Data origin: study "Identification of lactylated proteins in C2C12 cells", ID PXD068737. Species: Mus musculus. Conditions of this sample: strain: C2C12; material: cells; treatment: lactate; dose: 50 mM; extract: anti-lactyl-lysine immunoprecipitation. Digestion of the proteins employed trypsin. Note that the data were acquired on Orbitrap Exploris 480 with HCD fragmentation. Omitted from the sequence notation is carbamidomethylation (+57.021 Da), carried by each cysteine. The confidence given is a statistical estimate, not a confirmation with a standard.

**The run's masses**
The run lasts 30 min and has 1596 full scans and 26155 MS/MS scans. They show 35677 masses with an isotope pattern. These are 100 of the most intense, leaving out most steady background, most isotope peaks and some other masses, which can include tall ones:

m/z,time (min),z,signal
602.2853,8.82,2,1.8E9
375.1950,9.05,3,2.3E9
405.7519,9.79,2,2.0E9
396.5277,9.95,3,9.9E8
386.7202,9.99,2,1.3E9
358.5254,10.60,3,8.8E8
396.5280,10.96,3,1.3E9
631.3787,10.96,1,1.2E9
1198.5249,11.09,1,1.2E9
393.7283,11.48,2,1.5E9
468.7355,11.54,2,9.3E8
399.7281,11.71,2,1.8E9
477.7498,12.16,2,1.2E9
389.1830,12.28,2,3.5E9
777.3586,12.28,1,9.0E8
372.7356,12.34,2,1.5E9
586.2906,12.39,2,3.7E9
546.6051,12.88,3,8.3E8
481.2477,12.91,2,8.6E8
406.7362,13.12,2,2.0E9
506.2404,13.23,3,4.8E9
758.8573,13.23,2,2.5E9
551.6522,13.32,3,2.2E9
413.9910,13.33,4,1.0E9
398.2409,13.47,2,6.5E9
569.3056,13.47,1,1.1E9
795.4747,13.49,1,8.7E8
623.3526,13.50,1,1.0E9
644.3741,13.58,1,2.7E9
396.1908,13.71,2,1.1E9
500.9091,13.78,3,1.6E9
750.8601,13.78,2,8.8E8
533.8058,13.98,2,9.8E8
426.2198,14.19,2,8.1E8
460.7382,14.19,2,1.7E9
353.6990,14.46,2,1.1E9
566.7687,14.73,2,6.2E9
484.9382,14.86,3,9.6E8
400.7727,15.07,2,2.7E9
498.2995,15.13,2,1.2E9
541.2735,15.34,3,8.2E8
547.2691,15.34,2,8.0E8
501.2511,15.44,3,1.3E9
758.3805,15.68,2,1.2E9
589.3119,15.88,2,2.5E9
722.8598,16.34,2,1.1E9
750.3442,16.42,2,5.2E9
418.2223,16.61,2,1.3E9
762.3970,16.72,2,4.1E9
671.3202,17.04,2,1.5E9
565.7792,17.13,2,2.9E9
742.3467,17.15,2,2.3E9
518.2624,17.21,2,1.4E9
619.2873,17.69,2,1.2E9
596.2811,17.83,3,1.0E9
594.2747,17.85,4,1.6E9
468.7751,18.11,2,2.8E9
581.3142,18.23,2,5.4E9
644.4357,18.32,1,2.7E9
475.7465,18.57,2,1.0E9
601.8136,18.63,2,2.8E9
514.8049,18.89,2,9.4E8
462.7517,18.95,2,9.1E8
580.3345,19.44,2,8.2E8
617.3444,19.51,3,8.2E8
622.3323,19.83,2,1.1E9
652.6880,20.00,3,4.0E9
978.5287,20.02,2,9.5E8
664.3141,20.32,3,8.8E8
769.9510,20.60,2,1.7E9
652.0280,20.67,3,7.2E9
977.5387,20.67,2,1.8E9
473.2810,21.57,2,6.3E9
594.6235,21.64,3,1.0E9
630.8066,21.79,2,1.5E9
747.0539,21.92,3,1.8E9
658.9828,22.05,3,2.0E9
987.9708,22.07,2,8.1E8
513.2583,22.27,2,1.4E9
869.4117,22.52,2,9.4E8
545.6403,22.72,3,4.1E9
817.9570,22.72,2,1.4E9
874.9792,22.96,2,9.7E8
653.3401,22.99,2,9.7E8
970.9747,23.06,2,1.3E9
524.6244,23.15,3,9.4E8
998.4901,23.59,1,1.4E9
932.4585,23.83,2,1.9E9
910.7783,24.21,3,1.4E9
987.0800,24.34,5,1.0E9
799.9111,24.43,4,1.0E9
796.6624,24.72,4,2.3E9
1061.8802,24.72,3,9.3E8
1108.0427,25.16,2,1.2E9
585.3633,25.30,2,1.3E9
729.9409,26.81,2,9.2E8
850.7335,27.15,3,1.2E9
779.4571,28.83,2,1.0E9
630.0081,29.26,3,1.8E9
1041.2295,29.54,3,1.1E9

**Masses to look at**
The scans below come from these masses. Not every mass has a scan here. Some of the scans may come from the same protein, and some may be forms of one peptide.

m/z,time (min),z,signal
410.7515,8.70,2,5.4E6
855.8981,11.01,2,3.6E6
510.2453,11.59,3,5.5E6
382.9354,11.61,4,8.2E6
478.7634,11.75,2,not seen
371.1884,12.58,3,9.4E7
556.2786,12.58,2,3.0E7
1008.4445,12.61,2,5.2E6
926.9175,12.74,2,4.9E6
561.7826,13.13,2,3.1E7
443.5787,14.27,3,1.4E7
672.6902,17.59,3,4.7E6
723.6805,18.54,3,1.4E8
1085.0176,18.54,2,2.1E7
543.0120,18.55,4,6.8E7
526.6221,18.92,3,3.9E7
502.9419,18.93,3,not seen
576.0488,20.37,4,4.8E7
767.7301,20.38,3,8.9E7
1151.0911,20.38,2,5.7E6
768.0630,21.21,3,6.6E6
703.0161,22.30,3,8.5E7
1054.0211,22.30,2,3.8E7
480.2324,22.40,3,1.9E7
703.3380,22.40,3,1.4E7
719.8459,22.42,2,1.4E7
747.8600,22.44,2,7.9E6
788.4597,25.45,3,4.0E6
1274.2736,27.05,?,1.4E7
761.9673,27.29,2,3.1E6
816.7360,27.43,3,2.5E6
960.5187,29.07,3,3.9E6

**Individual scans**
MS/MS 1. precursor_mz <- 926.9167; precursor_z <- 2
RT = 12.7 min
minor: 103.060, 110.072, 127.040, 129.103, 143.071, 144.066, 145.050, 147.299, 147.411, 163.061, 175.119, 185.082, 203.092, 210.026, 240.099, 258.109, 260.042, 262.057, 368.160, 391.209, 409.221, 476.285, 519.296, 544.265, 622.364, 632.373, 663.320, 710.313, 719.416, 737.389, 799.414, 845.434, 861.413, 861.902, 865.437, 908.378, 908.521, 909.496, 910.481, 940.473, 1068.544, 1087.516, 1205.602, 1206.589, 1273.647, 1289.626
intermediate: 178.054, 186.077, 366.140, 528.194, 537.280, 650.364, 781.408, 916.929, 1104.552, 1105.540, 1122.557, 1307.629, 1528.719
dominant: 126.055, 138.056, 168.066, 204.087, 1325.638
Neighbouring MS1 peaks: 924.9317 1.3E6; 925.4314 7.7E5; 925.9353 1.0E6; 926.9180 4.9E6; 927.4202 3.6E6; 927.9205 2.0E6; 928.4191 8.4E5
Fragment annotation:
175.119  y(1)
476.285  y(4)
737.389  y(6)
865.437  y(7)
258.109  b(2)
240.099  b(2)-H2O
368.160  b(3)-H2O
138.056  HexNAc fragment oxonium
144.066  HexNAc fragment oxonium
168.066  HexNAc-2H2O oxonium
186.077  HexNAc-H2O oxonium
204.087  HexNAc oxonium
366.140  HexHexNAc oxonium
528.194  Hex2HexNAc oxonium
663.320  Y1^2+
1122.557  Y0
1325.638  Y1
1528.719  Y2
Match: EQQFN[Glycan:HexNAc2Hex2]STIR
Confidence: fairly confident

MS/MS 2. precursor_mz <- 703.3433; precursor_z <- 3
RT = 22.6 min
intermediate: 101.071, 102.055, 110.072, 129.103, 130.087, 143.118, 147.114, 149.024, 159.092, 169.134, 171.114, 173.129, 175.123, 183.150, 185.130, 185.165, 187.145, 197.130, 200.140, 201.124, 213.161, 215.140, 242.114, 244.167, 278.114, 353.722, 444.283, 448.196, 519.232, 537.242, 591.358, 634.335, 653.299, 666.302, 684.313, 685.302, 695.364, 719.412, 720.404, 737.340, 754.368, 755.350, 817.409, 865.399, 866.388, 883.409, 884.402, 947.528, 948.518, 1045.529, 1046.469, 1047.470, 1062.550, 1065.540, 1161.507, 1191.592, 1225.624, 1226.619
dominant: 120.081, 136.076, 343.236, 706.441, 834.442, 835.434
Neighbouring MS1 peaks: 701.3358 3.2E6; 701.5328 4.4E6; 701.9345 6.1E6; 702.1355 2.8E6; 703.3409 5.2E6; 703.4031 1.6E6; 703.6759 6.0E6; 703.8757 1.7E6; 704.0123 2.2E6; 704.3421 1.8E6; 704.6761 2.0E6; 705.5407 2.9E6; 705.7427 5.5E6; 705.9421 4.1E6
Fragment annotation:
147.114  y(1)
343.236  y(3)
444.283  y(4)
591.358  y(5)
719.412  y(6)
834.442  y(7)
947.528  y(8)
1062.550  y(9)
1225.624  y(10)
537.242  b(6)
684.313  b(7)
755.350  b(8)
883.409  b(9)
1046.469  b(10)
1161.507  b(11)
129.103  y(1)-H2O
130.087  y(1)-NH3
817.409  y(7)-NH3
1045.529  y(9)-NH3
448.196  b(5)-H2O
519.232  b(6)-H2O
666.302  b(7)-H2O
737.340  b(8)-H2O
865.399  b(9)-H2O
866.388  b(9)-NH3
102.055  a(1)
169.134  int PV-CO
197.130  int PV
101.071  imm Q
110.072  imm H
120.081  imm F
136.076  imm Y
1226.619  y(10) M+1
Match: EGAAHAFAQYN[Deamidated]LDQFTPVK
Confidence: confident
Protein: F-actin-capping protein subunit alpha-2 (Capza2, P47754)

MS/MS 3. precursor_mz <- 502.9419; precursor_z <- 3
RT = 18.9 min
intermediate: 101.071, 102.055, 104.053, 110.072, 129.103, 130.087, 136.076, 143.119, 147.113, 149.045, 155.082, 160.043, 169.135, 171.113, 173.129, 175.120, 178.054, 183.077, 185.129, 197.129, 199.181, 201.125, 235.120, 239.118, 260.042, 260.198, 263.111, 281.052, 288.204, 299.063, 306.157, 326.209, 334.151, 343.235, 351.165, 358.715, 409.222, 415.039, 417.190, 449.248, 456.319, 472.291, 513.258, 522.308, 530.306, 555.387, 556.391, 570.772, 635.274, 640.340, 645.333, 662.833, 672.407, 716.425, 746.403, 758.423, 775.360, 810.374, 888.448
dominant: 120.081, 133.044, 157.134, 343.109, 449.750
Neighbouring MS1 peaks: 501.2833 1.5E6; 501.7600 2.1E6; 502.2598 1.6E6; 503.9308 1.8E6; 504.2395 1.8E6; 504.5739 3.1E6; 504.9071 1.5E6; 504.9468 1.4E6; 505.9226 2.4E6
Fragment annotation:
147.113  y(1)
640.340  y(5)
171.113  b(2)
409.222  b(4)
522.308  b(5)
129.103  y(1)-H2O
130.087  y(1)-NH3
143.119  a(2)
101.071  imm Q
104.053  imm M
110.072  imm H
Match: GLTHIITMDLHQK
Confidence: doubtful
Lower-ranked matches: GLTHLITMDLHQK (doubtful)
Mass alone cannot separate the I and L versions.
Protein: Phosphoribosyl pyrophosphate synthase-associated protein 1 (Prpsap1, Q9D0M1) (or a close relative), if the peptide is right

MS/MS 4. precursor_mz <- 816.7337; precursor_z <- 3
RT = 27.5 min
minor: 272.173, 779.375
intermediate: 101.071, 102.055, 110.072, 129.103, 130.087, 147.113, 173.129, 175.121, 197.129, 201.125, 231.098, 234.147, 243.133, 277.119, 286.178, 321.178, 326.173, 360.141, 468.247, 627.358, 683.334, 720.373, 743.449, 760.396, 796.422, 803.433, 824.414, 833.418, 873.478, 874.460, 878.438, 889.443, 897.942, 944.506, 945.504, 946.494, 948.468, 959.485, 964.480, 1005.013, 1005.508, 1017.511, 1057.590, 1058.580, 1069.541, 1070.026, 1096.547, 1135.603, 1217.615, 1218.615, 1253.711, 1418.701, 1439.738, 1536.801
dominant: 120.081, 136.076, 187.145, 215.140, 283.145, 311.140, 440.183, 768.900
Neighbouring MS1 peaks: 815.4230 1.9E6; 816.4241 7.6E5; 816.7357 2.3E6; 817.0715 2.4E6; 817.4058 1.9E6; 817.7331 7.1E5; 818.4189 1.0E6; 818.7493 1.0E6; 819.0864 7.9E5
Fragment annotation:
147.113  y(1)
234.147  y(2)
321.178  y(3)
468.247  y(4)
683.334  y(6)
796.422  y(7)
959.485  y(8)
1096.547  y(9)
1439.738  y(12)
720.373  y(12)^2+
1536.801  y(13)
768.900  y(13)^2+
833.418  y(14)^2+
897.942  y(15)^2+
948.468  y(16)^2+
1005.013  y(17)^2+
311.140  b(2)
440.183  b(3)
129.103  y(1)-H2O
130.087  y(1)-NH3
824.414  y(14)-H2O^2+
283.145  a(2)
187.145  int IT-CO
197.129  int IT-H2O
215.140  int IT
231.098  int TE
243.133  int EI
277.119  int FE
360.141  int TEE
102.055  imm E
110.072  imm H
120.081  imm F
136.076  imm Y
1005.508  y(17)^2+ M+1
Match: YFEITEEPPFVHYLNTFSSK
Confidence: confident
Protein: Coronin-6 (Coro6, Q920M5)

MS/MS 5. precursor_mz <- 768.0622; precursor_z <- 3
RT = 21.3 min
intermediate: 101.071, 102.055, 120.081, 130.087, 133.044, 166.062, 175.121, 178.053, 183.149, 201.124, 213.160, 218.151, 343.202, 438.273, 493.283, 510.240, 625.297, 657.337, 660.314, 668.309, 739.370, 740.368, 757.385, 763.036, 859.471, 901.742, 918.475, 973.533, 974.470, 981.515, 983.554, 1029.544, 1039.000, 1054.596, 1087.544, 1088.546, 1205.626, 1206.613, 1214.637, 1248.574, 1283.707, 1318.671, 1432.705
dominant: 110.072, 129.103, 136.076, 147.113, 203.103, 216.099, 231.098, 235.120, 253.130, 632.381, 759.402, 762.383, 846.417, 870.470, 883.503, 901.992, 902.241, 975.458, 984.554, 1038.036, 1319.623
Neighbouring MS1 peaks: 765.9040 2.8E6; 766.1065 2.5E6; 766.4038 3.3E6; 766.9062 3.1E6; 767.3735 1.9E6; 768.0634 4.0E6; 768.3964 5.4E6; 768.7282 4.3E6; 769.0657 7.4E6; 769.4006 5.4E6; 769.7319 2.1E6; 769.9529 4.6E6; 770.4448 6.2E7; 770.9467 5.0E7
Fragment annotation:
147.113  y(1)
218.151  y(2)
493.283  y(4)
846.417  y(7)
975.458  y(8)
1088.546  y(9)
1248.574  y(10)
1319.623  y(11)
660.314  y(11)^2+
1432.705  y(12)
1087.544  y(19)^2+
343.202  b(3)
757.385  b(7)
870.470  b(8)
983.554  b(9)
1054.596  b(10)
1214.637  b(11)
129.103  y(1)-H2O
130.087  y(1)-NH3
201.124  y(2)-NH3
739.370  b(7)-H2O
740.368  b(7)-NH3
762.383  precursor-NH3^3+
101.071  imm Q
102.055  imm E
110.072  imm H
120.081  imm F
133.044  imm C(cam)
Match: KVDGQQTIIACIESHQ[Deamidated]FQAK
Confidence: fairly confident
Lower-ranked matches: KVDGQQTIIACIESHQFQ[Deamidated]AK (doubtful)
These differ only in where the modification sits.
Protein: F-actin-capping protein subunit alpha-2 (Capza2, P47754)

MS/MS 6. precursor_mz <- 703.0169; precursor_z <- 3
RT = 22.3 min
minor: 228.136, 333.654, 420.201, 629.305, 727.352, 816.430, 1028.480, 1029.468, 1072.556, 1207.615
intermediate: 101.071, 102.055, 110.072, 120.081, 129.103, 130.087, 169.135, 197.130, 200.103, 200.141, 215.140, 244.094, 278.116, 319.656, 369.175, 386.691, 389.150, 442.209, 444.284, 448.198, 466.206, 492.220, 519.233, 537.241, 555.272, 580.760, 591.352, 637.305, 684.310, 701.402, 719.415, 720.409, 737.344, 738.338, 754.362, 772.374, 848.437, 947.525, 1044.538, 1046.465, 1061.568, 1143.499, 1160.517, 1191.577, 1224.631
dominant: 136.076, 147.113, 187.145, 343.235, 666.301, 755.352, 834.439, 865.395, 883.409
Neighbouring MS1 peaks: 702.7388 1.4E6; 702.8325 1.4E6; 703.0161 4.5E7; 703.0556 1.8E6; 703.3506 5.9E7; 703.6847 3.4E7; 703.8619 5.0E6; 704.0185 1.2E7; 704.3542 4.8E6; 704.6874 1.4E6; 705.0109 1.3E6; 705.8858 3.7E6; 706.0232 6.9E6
Relative to scan 2, this peptide measures about 0.98 Da lighter. Shared peaks include that scan's b(10), y(1), y(3), y(4), y(5), y(6), y(7) and y(8). Moved by the same mass: that scan's b(11) to 1160.517, y(9) to 1061.568, y(10) to 1224.631.
Fragment annotation:
147.113  y(1)
343.235  y(3)
444.284  y(4)
591.352  y(5)
719.415  y(6)
834.439  y(7)
947.525  y(8)
1061.568  y(9)
1224.631  y(10)
466.206  b(5)
537.241  b(6)
684.310  b(7)
755.352  b(8)
883.409  b(9)
442.209  b(9)^2+
1046.465  b(10)
1160.517  b(11)
580.760  b(11)^2+
637.305  b(12)^2+
129.103  y(1)-H2O
130.087  y(1)-NH3
701.402  y(6)-H2O
816.430  y(7)-H2O
1044.538  y(9)-NH3
1207.615  y(10)-NH3
448.198  b(5)-H2O
519.233  b(6)-H2O
666.301  b(7)-H2O
333.654  b(7)-H2O^2+
737.344  b(8)-H2O
369.175  b(8)-H2O^2+
865.395  b(9)-H2O
1143.499  b(11)-NH3
102.055  a(1)
727.352  a(8)
169.135  int PV-CO
197.130  int PV
200.103  int AQ
200.141  int NL-CO
228.136  int NL
244.094  int DQ
278.116  int YN
101.071  imm Q
110.072  imm H
120.081  imm F
136.076  imm Y
Match: EGAAHAFAQYNLDQFTPVK
Confidence: confident
Protein: F-actin-capping protein subunit alpha-2 (Capza2, P47754)

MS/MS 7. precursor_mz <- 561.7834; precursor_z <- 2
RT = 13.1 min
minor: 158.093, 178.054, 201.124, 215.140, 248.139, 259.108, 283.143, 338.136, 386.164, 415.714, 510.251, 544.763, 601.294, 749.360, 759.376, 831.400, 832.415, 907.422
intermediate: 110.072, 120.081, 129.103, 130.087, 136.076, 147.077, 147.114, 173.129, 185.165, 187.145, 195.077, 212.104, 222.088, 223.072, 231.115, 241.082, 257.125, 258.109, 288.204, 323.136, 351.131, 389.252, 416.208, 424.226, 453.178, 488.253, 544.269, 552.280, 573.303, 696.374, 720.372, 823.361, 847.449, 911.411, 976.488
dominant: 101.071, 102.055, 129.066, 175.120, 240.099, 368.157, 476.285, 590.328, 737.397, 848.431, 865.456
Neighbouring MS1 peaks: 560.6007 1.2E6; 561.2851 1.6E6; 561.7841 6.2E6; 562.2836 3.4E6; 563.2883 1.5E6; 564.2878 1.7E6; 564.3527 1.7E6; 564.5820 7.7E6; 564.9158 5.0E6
Fragment annotation:
175.120  y(1)
288.204  y(2)
389.252  y(3)
476.285  y(4)
590.328  y(5)
737.397  y(6)
865.456  y(7)
258.109  b(2)
158.093  y(1)-NH3
573.303  y(5)-NH3
720.372  y(6)-NH3
847.449  y(7)-H2O
848.431  y(7)-NH3
424.226  y(7)-H2O^2+
976.488  y(8)-NH3
488.253  y(8)-H2O^2+
240.099  b(2)-H2O
241.082  b(2)-NH3
368.157  b(3)-H2O
102.055  a(1)
187.145  int TI-CO
215.140  int TI
257.125  int QQ
101.071  imm Q
120.081  imm F
Match: EQQFNSTIR
Confidence: confident

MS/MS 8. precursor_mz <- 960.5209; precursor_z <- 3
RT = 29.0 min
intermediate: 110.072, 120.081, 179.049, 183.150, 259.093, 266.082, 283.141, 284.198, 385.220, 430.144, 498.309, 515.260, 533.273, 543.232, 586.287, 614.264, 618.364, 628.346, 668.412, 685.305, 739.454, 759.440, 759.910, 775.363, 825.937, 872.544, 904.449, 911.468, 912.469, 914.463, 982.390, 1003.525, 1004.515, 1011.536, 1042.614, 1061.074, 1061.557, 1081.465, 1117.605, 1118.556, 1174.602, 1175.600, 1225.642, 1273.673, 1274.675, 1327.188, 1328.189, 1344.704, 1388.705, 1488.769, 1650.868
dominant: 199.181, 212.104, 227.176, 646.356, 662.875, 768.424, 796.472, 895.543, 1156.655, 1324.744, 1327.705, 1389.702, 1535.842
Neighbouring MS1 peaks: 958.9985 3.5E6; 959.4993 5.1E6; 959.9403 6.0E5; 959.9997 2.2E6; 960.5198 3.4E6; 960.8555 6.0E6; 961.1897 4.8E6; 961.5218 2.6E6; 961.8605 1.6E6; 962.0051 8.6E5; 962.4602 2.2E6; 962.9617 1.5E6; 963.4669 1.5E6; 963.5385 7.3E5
Fragment annotation:
385.220  y(3)
498.309  y(4)
668.412  y(6)
739.454  y(7)
796.472  y(8)
895.543  y(9)
1042.614  y(10)
1156.655  y(11)
1324.744  y(13)
662.875  y(13)^2+
1535.842  y(15)
768.424  y(15)^2+
1650.868  y(16)
825.937  y(16)^2+
1004.515  y(19)^2+
1117.605  y(21)^2+
1327.188  y(26)^2+
227.176  b(2)
284.198  b(3)
646.356  b(7)
759.440  b(8)
1344.704  b(13)
759.910  y(15)-NH3^2+
628.346  b(7)-H2O
199.181  a(2)
618.364  a(7)
212.104  int PN
259.093  int EE
283.141  int NPA
110.072  imm H
120.081  imm F
Match: IIGFGSALLEEVDPNPANFVGAGIIHTK
Confidence: confident
Protein: AP-2 complex subunit alpha-2 (Ap2a2, P17427)

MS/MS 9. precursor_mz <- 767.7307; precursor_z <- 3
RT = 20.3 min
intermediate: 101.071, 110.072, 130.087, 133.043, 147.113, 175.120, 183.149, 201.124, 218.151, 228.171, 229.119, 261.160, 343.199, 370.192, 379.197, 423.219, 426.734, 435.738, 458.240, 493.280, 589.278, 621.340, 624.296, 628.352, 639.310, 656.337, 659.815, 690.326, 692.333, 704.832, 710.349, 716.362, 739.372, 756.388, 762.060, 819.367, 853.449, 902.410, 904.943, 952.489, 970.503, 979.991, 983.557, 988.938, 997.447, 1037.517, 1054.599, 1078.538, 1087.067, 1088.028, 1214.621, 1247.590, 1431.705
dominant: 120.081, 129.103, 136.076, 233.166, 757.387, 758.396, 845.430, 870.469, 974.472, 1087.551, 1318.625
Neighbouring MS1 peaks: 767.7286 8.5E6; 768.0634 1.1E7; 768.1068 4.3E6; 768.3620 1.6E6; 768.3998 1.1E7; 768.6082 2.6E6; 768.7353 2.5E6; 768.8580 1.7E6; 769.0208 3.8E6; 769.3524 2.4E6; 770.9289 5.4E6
Compared with scan 5, this peptide measures about 0.99 Da lighter. Shared peaks include that scan's b(7), b(8), b(9), b(10), b(11), y(1), y(2) and y(4). Shifted by that mass: that scan's y(7) to 845.430, y(8) to 974.472, y(9) to 1087.551, y(10) to 1247.590, y(11) to 1318.625.
Fragment annotation:
147.113  y(1)
218.151  y(2)
493.280  y(4)
621.340  y(5)
758.396  y(6)
845.430  y(7)
423.219  y(7)^2+
974.472  y(8)
1087.551  y(9)
1247.590  y(10)
624.296  y(10)^2+
1318.625  y(11)
659.815  y(11)^2+
1431.705  y(12)
716.362  y(12)^2+
979.991  y(17)^2+
1037.517  y(18)^2+
228.171  b(2)
343.199  b(3)
656.337  b(6)
757.387  b(7)
379.197  b(7)^2+
870.469  b(8)
435.738  b(8)^2+
983.557  b(9)
1054.599  b(10)
1214.621  b(11)
129.103  y(1)-H2O
130.087  y(1)-NH3
201.124  y(2)-NH3
1078.538  y(19)-NH3^2+
639.310  b(6)-NH3
739.372  b(7)-H2O
370.192  b(7)-H2O^2+
853.449  b(8)-NH3
426.734  b(8)-H2O^2+
762.060  precursor-NH3^3+
101.071  imm Q
110.072  imm H
120.081  imm F
133.043  imm C(cam)
Match: KVDGQQTIIACIESHQFQAK
Confidence: confident
Protein: F-actin-capping protein subunit alpha-2 (Capza2, P47754)

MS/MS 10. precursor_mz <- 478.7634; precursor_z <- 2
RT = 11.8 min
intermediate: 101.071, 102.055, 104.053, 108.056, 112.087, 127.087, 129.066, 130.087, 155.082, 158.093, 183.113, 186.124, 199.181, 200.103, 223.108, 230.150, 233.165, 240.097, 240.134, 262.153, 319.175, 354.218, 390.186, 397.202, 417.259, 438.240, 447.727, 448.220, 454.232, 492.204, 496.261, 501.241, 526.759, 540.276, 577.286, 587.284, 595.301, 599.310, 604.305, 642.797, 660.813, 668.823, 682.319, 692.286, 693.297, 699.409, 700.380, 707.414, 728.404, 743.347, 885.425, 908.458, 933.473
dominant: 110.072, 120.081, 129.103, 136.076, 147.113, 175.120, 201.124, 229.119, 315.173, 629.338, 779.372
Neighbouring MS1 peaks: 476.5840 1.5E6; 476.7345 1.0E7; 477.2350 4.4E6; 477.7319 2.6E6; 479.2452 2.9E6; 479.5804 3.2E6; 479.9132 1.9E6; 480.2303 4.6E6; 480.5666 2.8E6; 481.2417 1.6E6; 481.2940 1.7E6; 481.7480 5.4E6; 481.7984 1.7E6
Fragment annotation:
147.113  y(1)
417.259  y(3)
629.338  y(5)
315.173  y(5)^2+
728.404  y(6)
229.119  b(2)
129.103  y(1)-H2O
130.087  y(1)-NH3
201.124  a(2)
112.087  imm R-NH3
Match: DLVPDNRK
Confidence: fairly confident
Protein: RNA transcription, translation and transport factor protein (RTRAF, Q9CQE8)
Further peaks fit a co-eluting peptide: VEQATKPSFESGR [z=3] - y(1) 175.120, y(3) 319.175, y(4) 448.220, y(6) 682.319, y(7) 779.372

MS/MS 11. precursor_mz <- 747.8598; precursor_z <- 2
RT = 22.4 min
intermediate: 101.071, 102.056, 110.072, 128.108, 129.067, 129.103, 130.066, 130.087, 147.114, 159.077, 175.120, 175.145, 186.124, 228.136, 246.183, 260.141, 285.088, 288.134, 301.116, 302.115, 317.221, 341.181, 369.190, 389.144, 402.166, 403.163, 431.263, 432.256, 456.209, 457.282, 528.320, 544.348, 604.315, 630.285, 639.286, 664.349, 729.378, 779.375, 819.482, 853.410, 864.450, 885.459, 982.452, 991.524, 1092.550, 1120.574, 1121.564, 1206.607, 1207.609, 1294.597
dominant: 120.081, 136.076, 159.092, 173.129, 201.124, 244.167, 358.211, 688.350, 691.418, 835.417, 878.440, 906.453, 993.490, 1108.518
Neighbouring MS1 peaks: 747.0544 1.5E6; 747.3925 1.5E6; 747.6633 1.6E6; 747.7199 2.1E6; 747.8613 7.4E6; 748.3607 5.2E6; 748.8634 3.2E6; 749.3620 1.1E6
Fragment annotation:
147.114  y(1)
244.167  y(2)
358.211  y(3)
457.282  y(4)
528.320  y(5)
688.350  y(6)
835.417  y(7)
906.453  y(8)
993.490  y(9)
1108.518  y(10)
1294.597  y(11)
201.124  b(2)
129.103  y(1)-H2O
130.087  y(1)-NH3
341.181  y(3)-NH3
639.286  y(11)-NH3^2+
173.129  a(2)
159.077  int SA
260.141  int TW-CO
288.134  int TW
302.115  int WD
403.163  int TWD
120.081  imm F
159.092  imm W
Match: VTWDSAFCAVNPK
Confidence: confident
Protein: Coronin-6 (Coro6, Q920M5)

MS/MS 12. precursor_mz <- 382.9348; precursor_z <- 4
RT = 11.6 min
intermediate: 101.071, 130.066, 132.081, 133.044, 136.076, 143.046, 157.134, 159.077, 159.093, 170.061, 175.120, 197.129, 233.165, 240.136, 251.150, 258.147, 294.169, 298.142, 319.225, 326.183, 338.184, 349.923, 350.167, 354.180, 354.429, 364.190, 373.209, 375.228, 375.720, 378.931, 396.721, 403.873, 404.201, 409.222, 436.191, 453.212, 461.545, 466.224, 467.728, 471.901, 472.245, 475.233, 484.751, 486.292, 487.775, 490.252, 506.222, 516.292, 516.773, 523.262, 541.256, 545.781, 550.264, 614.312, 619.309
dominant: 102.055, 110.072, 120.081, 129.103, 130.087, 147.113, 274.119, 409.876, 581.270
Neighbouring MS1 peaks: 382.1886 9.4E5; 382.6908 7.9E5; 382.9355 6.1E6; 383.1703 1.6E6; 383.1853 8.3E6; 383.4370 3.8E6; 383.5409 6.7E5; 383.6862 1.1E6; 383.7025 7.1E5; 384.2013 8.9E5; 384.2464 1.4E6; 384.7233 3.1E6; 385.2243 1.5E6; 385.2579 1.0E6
Fragment annotation:
147.113  y(1)
436.191  y(3)
467.728  y(7)^2+
545.781  y(8)^2+
364.190  y(8)^3+
614.312  y(9)^2+
409.876  y(9)^3+
471.901  y(10)^3+
354.180  y(10)^4+
298.142  b(4)^2+
461.545  b(10)^3+
129.103  y(1)-H2O
130.087  y(1)-NH3
258.147  y(2)-H2O
130.066  y(2)-NH3^2+
274.119  a(2)
102.055  imm E
110.072  imm H
133.044  imm C(cam)
159.093  imm W
354.429  y(10)^4+ M+1
Match: DWHRPCLKCEK
Confidence: confident
Protein: Cysteine-rich protein 1 (Crip1, P63254)

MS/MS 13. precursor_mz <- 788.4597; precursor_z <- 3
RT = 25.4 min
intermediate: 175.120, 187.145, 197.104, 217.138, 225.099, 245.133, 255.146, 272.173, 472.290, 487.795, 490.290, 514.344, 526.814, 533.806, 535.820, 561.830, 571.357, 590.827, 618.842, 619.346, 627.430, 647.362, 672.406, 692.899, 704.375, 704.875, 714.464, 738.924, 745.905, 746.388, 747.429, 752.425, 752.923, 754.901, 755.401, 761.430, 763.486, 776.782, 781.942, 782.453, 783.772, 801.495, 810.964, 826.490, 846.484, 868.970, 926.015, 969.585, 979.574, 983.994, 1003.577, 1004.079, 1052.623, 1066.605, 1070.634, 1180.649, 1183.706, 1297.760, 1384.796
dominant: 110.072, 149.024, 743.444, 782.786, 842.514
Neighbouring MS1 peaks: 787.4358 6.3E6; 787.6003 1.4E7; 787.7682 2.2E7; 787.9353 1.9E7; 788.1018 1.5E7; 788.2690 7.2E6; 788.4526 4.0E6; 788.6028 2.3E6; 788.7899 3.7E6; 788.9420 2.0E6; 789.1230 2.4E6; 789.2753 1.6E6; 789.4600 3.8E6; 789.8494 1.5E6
Fragment annotation: no ion series assigned
Match: no confident match

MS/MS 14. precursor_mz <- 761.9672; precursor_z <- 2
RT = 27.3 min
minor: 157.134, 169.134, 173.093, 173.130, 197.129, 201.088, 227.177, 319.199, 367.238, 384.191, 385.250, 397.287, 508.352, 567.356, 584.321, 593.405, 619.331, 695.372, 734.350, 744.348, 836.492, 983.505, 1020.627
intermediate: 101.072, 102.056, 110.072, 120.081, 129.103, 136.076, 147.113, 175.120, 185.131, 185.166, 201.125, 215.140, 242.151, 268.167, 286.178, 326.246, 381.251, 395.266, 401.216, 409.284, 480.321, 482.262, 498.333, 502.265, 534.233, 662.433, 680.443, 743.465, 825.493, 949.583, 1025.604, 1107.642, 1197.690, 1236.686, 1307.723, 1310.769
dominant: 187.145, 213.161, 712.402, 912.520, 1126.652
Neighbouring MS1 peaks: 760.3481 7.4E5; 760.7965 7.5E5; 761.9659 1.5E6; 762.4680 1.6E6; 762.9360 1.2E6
Fragment annotation:
175.120  y(1)
401.216  y(3)
502.265  y(4)
712.402  y(6)
825.493  y(7)
912.520  y(8)
1025.604  y(9)
1126.652  y(10)
1197.690  y(11)
1310.769  y(12)
213.161  b(2)
326.246  b(3)
397.287  b(4)
498.333  b(5)
384.191  y(3)-NH3
695.372  y(6)-NH3
480.321  b(5)-H2O
593.405  b(6)-H2O
680.443  b(7)-H2O
185.166  a(2)
157.134  int LA-CO
173.093  int AT
173.130  int LS-CO
185.131  int LA
187.145  int TL-CO
197.129  int TL-H2O
201.125  int LS
215.140  int TL
227.177  int LL
268.167  int LAT-H2O
286.178  int LAT
102.056  imm E
Match: VLLATLSIPITPER
Confidence: confident
Protein: Eukaryotic translation initiation factor 3 subunit A (Eif3a, P23116)

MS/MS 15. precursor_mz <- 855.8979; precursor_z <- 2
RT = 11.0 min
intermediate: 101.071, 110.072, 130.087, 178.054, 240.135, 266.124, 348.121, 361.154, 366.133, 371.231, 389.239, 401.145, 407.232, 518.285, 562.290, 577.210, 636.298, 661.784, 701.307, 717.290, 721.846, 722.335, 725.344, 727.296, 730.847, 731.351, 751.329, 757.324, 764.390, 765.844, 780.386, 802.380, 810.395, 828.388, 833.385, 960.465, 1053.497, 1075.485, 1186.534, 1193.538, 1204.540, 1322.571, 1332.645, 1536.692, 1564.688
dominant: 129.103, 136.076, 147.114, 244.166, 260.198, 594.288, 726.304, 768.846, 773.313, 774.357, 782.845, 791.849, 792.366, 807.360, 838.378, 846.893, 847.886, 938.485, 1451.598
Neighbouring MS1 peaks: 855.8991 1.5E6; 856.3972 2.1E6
Fragment annotation:
147.114  y(1)
260.198  y(2)
389.239  y(3)
518.285  y(4)
810.395  y(6)
938.485  y(7)
1075.485  y(8)
1204.540  y(9)
1332.645  y(10)
730.847  y(11)^2+
774.357  y(12)^2+
636.298  b(5)
773.313  b(6)
1322.571  b(10)
661.784  b(10)^2+
1451.598  b(11)
726.304  b(11)^2+
1564.688  b(12)
782.845  b(12)^2+
129.103  y(1)-H2O
130.087  y(1)-NH3
371.231  y(3)-H2O
1186.534  y(9)-H2O
721.846  y(11)-H2O^2+
722.335  y(11)-NH3^2+
765.844  y(12)-NH3^2+
361.154  b(3)-H2O
717.290  b(11)-H2O^2+
1536.692  a(12)
846.893  precursor-H2O^2+
101.071  imm Q
136.076  imm Y
731.351  y(11)^2+ M+1
Match: YSQKEDKYEEEIK plus a sodium ion in place of a proton (+21.982 Da), site not determined
Confidence: fairly confident
Protein: Tropomyosin alpha-1 chain (Tpm1, P58771) (or a close relative)

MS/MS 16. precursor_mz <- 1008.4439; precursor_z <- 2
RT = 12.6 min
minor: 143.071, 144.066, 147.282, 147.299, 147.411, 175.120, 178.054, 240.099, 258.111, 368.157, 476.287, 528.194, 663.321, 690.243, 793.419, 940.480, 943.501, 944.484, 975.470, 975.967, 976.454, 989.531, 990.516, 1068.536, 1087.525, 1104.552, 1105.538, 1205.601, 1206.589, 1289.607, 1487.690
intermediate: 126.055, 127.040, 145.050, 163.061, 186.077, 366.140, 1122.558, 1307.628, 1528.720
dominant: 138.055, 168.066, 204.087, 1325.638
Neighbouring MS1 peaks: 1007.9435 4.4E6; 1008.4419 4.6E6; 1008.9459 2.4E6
Fragment annotation:
175.120  y(1)
476.287  y(4)
258.111  b(2)
240.099  b(2)-H2O
368.157  b(3)-H2O
138.055  HexNAc fragment oxonium
144.066  HexNAc fragment oxonium
168.066  HexNAc-2H2O oxonium
186.077  HexNAc-H2O oxonium
204.087  HexNAc oxonium
366.140  HexHexNAc oxonium
528.194  Hex2HexNAc oxonium
663.321  Y1^2+
1122.558  Y0
1325.638  Y1
1528.720  Y2
Match: EQQFN[Glycan:HexNAc2Hex3]STIR as its M+1 isotope
Confidence: fairly confident

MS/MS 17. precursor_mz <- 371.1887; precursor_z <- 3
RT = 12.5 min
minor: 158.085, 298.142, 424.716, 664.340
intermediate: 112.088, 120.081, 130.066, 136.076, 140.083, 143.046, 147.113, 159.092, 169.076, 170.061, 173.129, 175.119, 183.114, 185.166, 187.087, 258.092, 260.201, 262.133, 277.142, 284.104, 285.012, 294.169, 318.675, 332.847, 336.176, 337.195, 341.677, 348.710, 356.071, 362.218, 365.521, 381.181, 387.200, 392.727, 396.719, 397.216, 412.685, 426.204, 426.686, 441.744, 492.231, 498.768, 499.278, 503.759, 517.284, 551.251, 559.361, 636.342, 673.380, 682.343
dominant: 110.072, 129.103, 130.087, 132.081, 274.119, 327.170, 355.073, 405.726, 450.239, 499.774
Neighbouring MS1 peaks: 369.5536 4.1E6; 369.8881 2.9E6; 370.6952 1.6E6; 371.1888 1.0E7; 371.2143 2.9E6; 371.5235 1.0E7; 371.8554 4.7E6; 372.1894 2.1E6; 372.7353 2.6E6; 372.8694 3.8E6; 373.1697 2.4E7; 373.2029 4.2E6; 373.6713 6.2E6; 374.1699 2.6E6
Relative to scan 12, the neutral mass is about 417.17 Da lighter. Recurring here: scan 12's b(4)^2+ and y(1). Shifted by that mass, divided by the ion's charge: that scan's y(8)^2+ to 337.195 (y(5)^2+ here), y(9)^2+ to 405.726 (y(6)^2+ here), y(10)^3+ to 332.847 (y(7)^3+ here).
Fragment annotation:
147.113  y(1)
260.201  y(2)
517.284  y(4)
673.380  y(5)
337.195  y(5)^2+
405.726  y(6)^2+
498.768  y(7)^2+
332.847  y(7)^3+
298.142  b(4)^2+
426.686  b(6)^2+
129.103  y(1)-H2O
130.087  y(1)-NH3
397.216  y(6)-NH3^2+
284.104  b(2)-H2O
274.119  a(2)
551.251  int HRPC
110.072  imm H
112.088  imm R-NH3
159.092  imm W
Match: DWHRPCLK
Confidence: confident
Protein: Cysteine-rich protein 1 (Crip1, P63254)

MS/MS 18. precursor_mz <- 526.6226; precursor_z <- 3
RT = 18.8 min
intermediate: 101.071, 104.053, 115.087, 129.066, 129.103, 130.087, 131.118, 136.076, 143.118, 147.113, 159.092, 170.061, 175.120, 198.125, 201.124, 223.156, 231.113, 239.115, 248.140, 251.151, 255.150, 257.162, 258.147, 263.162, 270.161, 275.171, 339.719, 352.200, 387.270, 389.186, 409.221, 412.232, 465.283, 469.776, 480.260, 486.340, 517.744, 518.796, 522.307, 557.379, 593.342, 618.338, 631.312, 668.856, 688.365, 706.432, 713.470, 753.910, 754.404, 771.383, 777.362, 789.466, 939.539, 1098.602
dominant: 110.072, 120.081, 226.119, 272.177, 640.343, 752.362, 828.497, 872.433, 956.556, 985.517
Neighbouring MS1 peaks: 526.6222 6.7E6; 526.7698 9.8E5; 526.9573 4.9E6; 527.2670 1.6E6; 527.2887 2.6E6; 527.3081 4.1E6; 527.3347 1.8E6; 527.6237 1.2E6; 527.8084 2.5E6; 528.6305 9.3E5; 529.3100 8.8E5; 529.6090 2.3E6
Fragment annotation:
147.113  y(1)
275.171  y(2)
412.232  y(3)
263.162  y(4)^2+
640.343  y(5)
771.383  y(6)
872.433  y(7)
985.517  y(8)
1098.602  y(9)
618.338  y(10)^2+
668.856  y(11)^2+
753.910  y(13)^2+
129.066  b(2)
480.260  b(5)
593.342  b(6)
706.432  b(7)
129.103  y(1)-H2O
130.087  y(1)-NH3
257.162  y(2)-H2O
258.147  y(2)-NH3
789.466  b(8)-H2O
101.071  a(2)
352.200  int LTH
409.221  int GLTH
465.283  int LTHI
104.053  imm M
110.072  imm H
Match: AGLTHIITMDLHQK
Confidence: tentative
Lower-ranked matches: AGLTHLITMDLHQK (tentative)
Mass alone cannot separate the I and L versions.
Protein: Phosphoribosyl pyrophosphate synthase-associated protein 1 (Prpsap1, Q9D0M1) (or a close relative)

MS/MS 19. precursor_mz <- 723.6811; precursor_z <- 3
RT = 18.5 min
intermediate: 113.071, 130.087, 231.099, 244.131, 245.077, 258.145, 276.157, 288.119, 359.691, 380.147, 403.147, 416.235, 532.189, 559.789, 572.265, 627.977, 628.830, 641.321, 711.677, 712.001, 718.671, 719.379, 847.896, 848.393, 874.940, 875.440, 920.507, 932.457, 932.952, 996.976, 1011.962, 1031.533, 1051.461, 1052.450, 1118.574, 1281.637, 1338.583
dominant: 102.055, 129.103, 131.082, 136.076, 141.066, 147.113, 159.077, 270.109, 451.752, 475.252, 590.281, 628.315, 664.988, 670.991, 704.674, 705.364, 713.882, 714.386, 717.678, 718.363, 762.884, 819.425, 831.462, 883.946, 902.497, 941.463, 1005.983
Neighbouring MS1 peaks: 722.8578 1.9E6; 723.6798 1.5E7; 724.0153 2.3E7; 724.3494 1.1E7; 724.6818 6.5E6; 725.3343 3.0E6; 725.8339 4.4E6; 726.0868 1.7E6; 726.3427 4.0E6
Fragment annotation:
147.113  y(1)
276.157  y(2)
475.252  y(4)
590.281  y(5)
359.691  y(6)^2+
831.462  y(7)
416.235  y(7)^2+
902.497  y(8)
451.752  y(8)^2+
1031.533  y(9)
1118.574  y(10)
559.789  y(10)^2+
1281.637  y(11)
641.321  y(11)^2+
705.364  y(12)^2+
762.884  y(13)^2+
819.425  y(14)^2+
883.946  y(15)^2+
941.463  y(16)^2+
627.977  y(16)^3+
1005.983  y(17)^2+
670.991  y(17)^3+
704.674  y(18)^3+
159.077  b(2)
288.119  b(3)
403.147  b(4)
532.189  b(5)
1051.461  b(9)
1338.583  b(12)
847.896  b(15)^2+
1011.962  b(18)^2+
129.103  y(1)-H2O
130.087  y(1)-NH3
258.145  y(2)-H2O
572.265  y(5)-H2O
874.940  y(15)-H2O^2+
875.440  y(15)-NH3^2+
932.457  y(16)-H2O^2+
932.952  y(16)-NH3^2+
996.976  y(17)-H2O^2+
141.066  b(2)-H2O
270.109  b(3)-H2O
131.082  a(2)
717.678  precursor-H2O^3+
231.099  int TE
244.131  int DK
245.077  int ED
380.147  int YSE
102.055  imm E
136.076  imm Y
628.315  y(16)^3+ M+1
848.393  b(15)^2+ M+1
Match: GTEDELDKYSEALKDAQEK
Confidence: confident
Protein: Tropomyosin alpha-1 chain (Tpm1, P58771) (or a close relative)

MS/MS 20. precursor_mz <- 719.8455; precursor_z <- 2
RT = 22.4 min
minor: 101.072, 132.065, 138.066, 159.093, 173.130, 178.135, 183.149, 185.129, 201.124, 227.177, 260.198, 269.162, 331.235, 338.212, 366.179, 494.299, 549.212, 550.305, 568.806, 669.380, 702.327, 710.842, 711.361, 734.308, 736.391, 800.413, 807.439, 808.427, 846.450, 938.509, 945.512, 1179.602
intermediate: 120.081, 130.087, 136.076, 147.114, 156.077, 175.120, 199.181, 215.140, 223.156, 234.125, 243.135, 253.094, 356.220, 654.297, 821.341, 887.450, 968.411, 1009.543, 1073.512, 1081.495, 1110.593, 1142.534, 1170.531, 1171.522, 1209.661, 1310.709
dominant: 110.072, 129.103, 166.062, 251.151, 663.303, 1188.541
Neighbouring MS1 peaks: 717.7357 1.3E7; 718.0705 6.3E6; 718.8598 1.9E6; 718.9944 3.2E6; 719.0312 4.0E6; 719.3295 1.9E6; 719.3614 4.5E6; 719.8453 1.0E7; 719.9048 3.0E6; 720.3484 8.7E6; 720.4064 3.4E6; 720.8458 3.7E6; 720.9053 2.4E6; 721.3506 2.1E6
Fragment annotation:
175.120  y(1)
669.380  y(5)
800.413  y(6)
887.450  y(7)
1073.512  y(9)
1188.541  y(10)
663.303  y(11)^2+
251.151  b(2)
366.179  b(3)
1170.531  y(10)-H2O
1171.522  y(10)-NH3
654.297  y(11)-H2O^2+
223.156  a(2)
710.842  precursor-H2O^2+
253.094  int HN[Deamidated]
110.072  imm H
120.081  imm F
136.076  imm Y
Match: IHN[Deamidated]GESMAYLFR
Confidence: confident
Protein: Phosphoribosyl pyrophosphate synthase-associated protein 1 (Prpsap1, Q9D0M1)

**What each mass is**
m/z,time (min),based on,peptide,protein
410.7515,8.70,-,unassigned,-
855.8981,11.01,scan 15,YSQKEDKYEEEIK with a sodium ion in place of a proton (+21.982 Da) (unlocalised),Tpm1 (or a close relative)
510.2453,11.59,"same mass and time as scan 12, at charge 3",DWHRPCLKCEK,Crip1
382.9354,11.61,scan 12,DWHRPCLKCEK,Crip1
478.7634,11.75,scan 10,DLVPDNRK,RTRAF
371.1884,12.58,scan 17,DWHRPCLK,Crip1
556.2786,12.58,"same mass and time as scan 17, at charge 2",DWHRPCLK,Crip1
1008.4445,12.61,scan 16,EQQFN[Glycan:HexNAc2Hex3]STIR as its M+1 isotope,-
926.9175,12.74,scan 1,EQQFN[Glycan:HexNAc2Hex2]STIR,-
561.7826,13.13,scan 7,EQQFNSTIR,-
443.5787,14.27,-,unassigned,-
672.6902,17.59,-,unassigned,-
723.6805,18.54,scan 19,GTEDELDKYSEALKDAQEK,Tpm1 (or a close relative)
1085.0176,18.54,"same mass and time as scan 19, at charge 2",GTEDELDKYSEALKDAQEK,Tpm1 (or a close relative)
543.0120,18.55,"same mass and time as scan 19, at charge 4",GTEDELDKYSEALKDAQEK,Tpm1 (or a close relative)
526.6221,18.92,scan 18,AGLTHIITMDLHQK (I or L uncertain),Prpsap1 (or a close relative)
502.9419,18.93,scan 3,GLTHIITMDLHQK (only a guess),"Prpsap1 (or a close relative), if the peptide is right"
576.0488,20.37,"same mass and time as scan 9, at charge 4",KVDGQQTIIACIESHQFQAK,Capza2
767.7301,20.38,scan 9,KVDGQQTIIACIESHQFQAK,Capza2
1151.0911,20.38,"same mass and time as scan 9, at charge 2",KVDGQQTIIACIESHQFQAK,Capza2
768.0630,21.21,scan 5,KVDGQQTIIACIESHQ[Deamidated]FQAK (site uncertain),Capza2
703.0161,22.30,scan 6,EGAAHAFAQYNLDQFTPVK,Capza2
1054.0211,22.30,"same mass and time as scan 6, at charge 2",EGAAHAFAQYNLDQFTPVK,Capza2
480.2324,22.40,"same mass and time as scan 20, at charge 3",IHN[Deamidated]GESMAYLFR,Prpsap1
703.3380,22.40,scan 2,EGAAHAFAQYN[Deamidated]LDQFTPVK,Capza2
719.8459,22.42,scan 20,IHN[Deamidated]GESMAYLFR,Prpsap1
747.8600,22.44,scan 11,VTWDSAFCAVNPK,Coro6
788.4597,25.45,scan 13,unassigned,-
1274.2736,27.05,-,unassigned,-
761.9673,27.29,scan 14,VLLATLSIPITPER,Eif3a
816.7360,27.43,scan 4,YFEITEEPPFVHYLNTFSSK,Coro6
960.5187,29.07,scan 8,IIGFGSALLEEVDPNPANFVGAGIIHTK,Ap2a2

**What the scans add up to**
- Scans 2, 5, 6 and 9: 2 peptides of F-actin-capping protein subunit alpha-2 (Capza2, P47754). These scans cover residues 48-66 and 147-166 of its 286 residues.
- Scans 4 and 11: 2 peptides of Coronin-6 (Coro6, Q920M5). These scans cover residues 33-45 and 293-312 of its 471 residues.
- Scans 12 and 17: 2 peptides of Cysteine-rich protein 1 (Crip1, P63254). These scans cover residues 23-33 of its 77 residues.
- Scans 15 and 19: 2 peptides of Tropomyosin alpha-1 chain (Tpm1, P58771). These scans cover residues 52-70 and 214-226 of its 284 residues. Each could also come from a close relative.
- Scans 18 and 20: 2 peptides of Phosphoribosyl pyrophosphate synthase-associated protein 1 (Prpsap1, Q9D0M1). These scans cover residues 125-138 and 339-350 of its 356 residues. 1 of the peptides could also come from a close relative. Scan 3 may belong here too.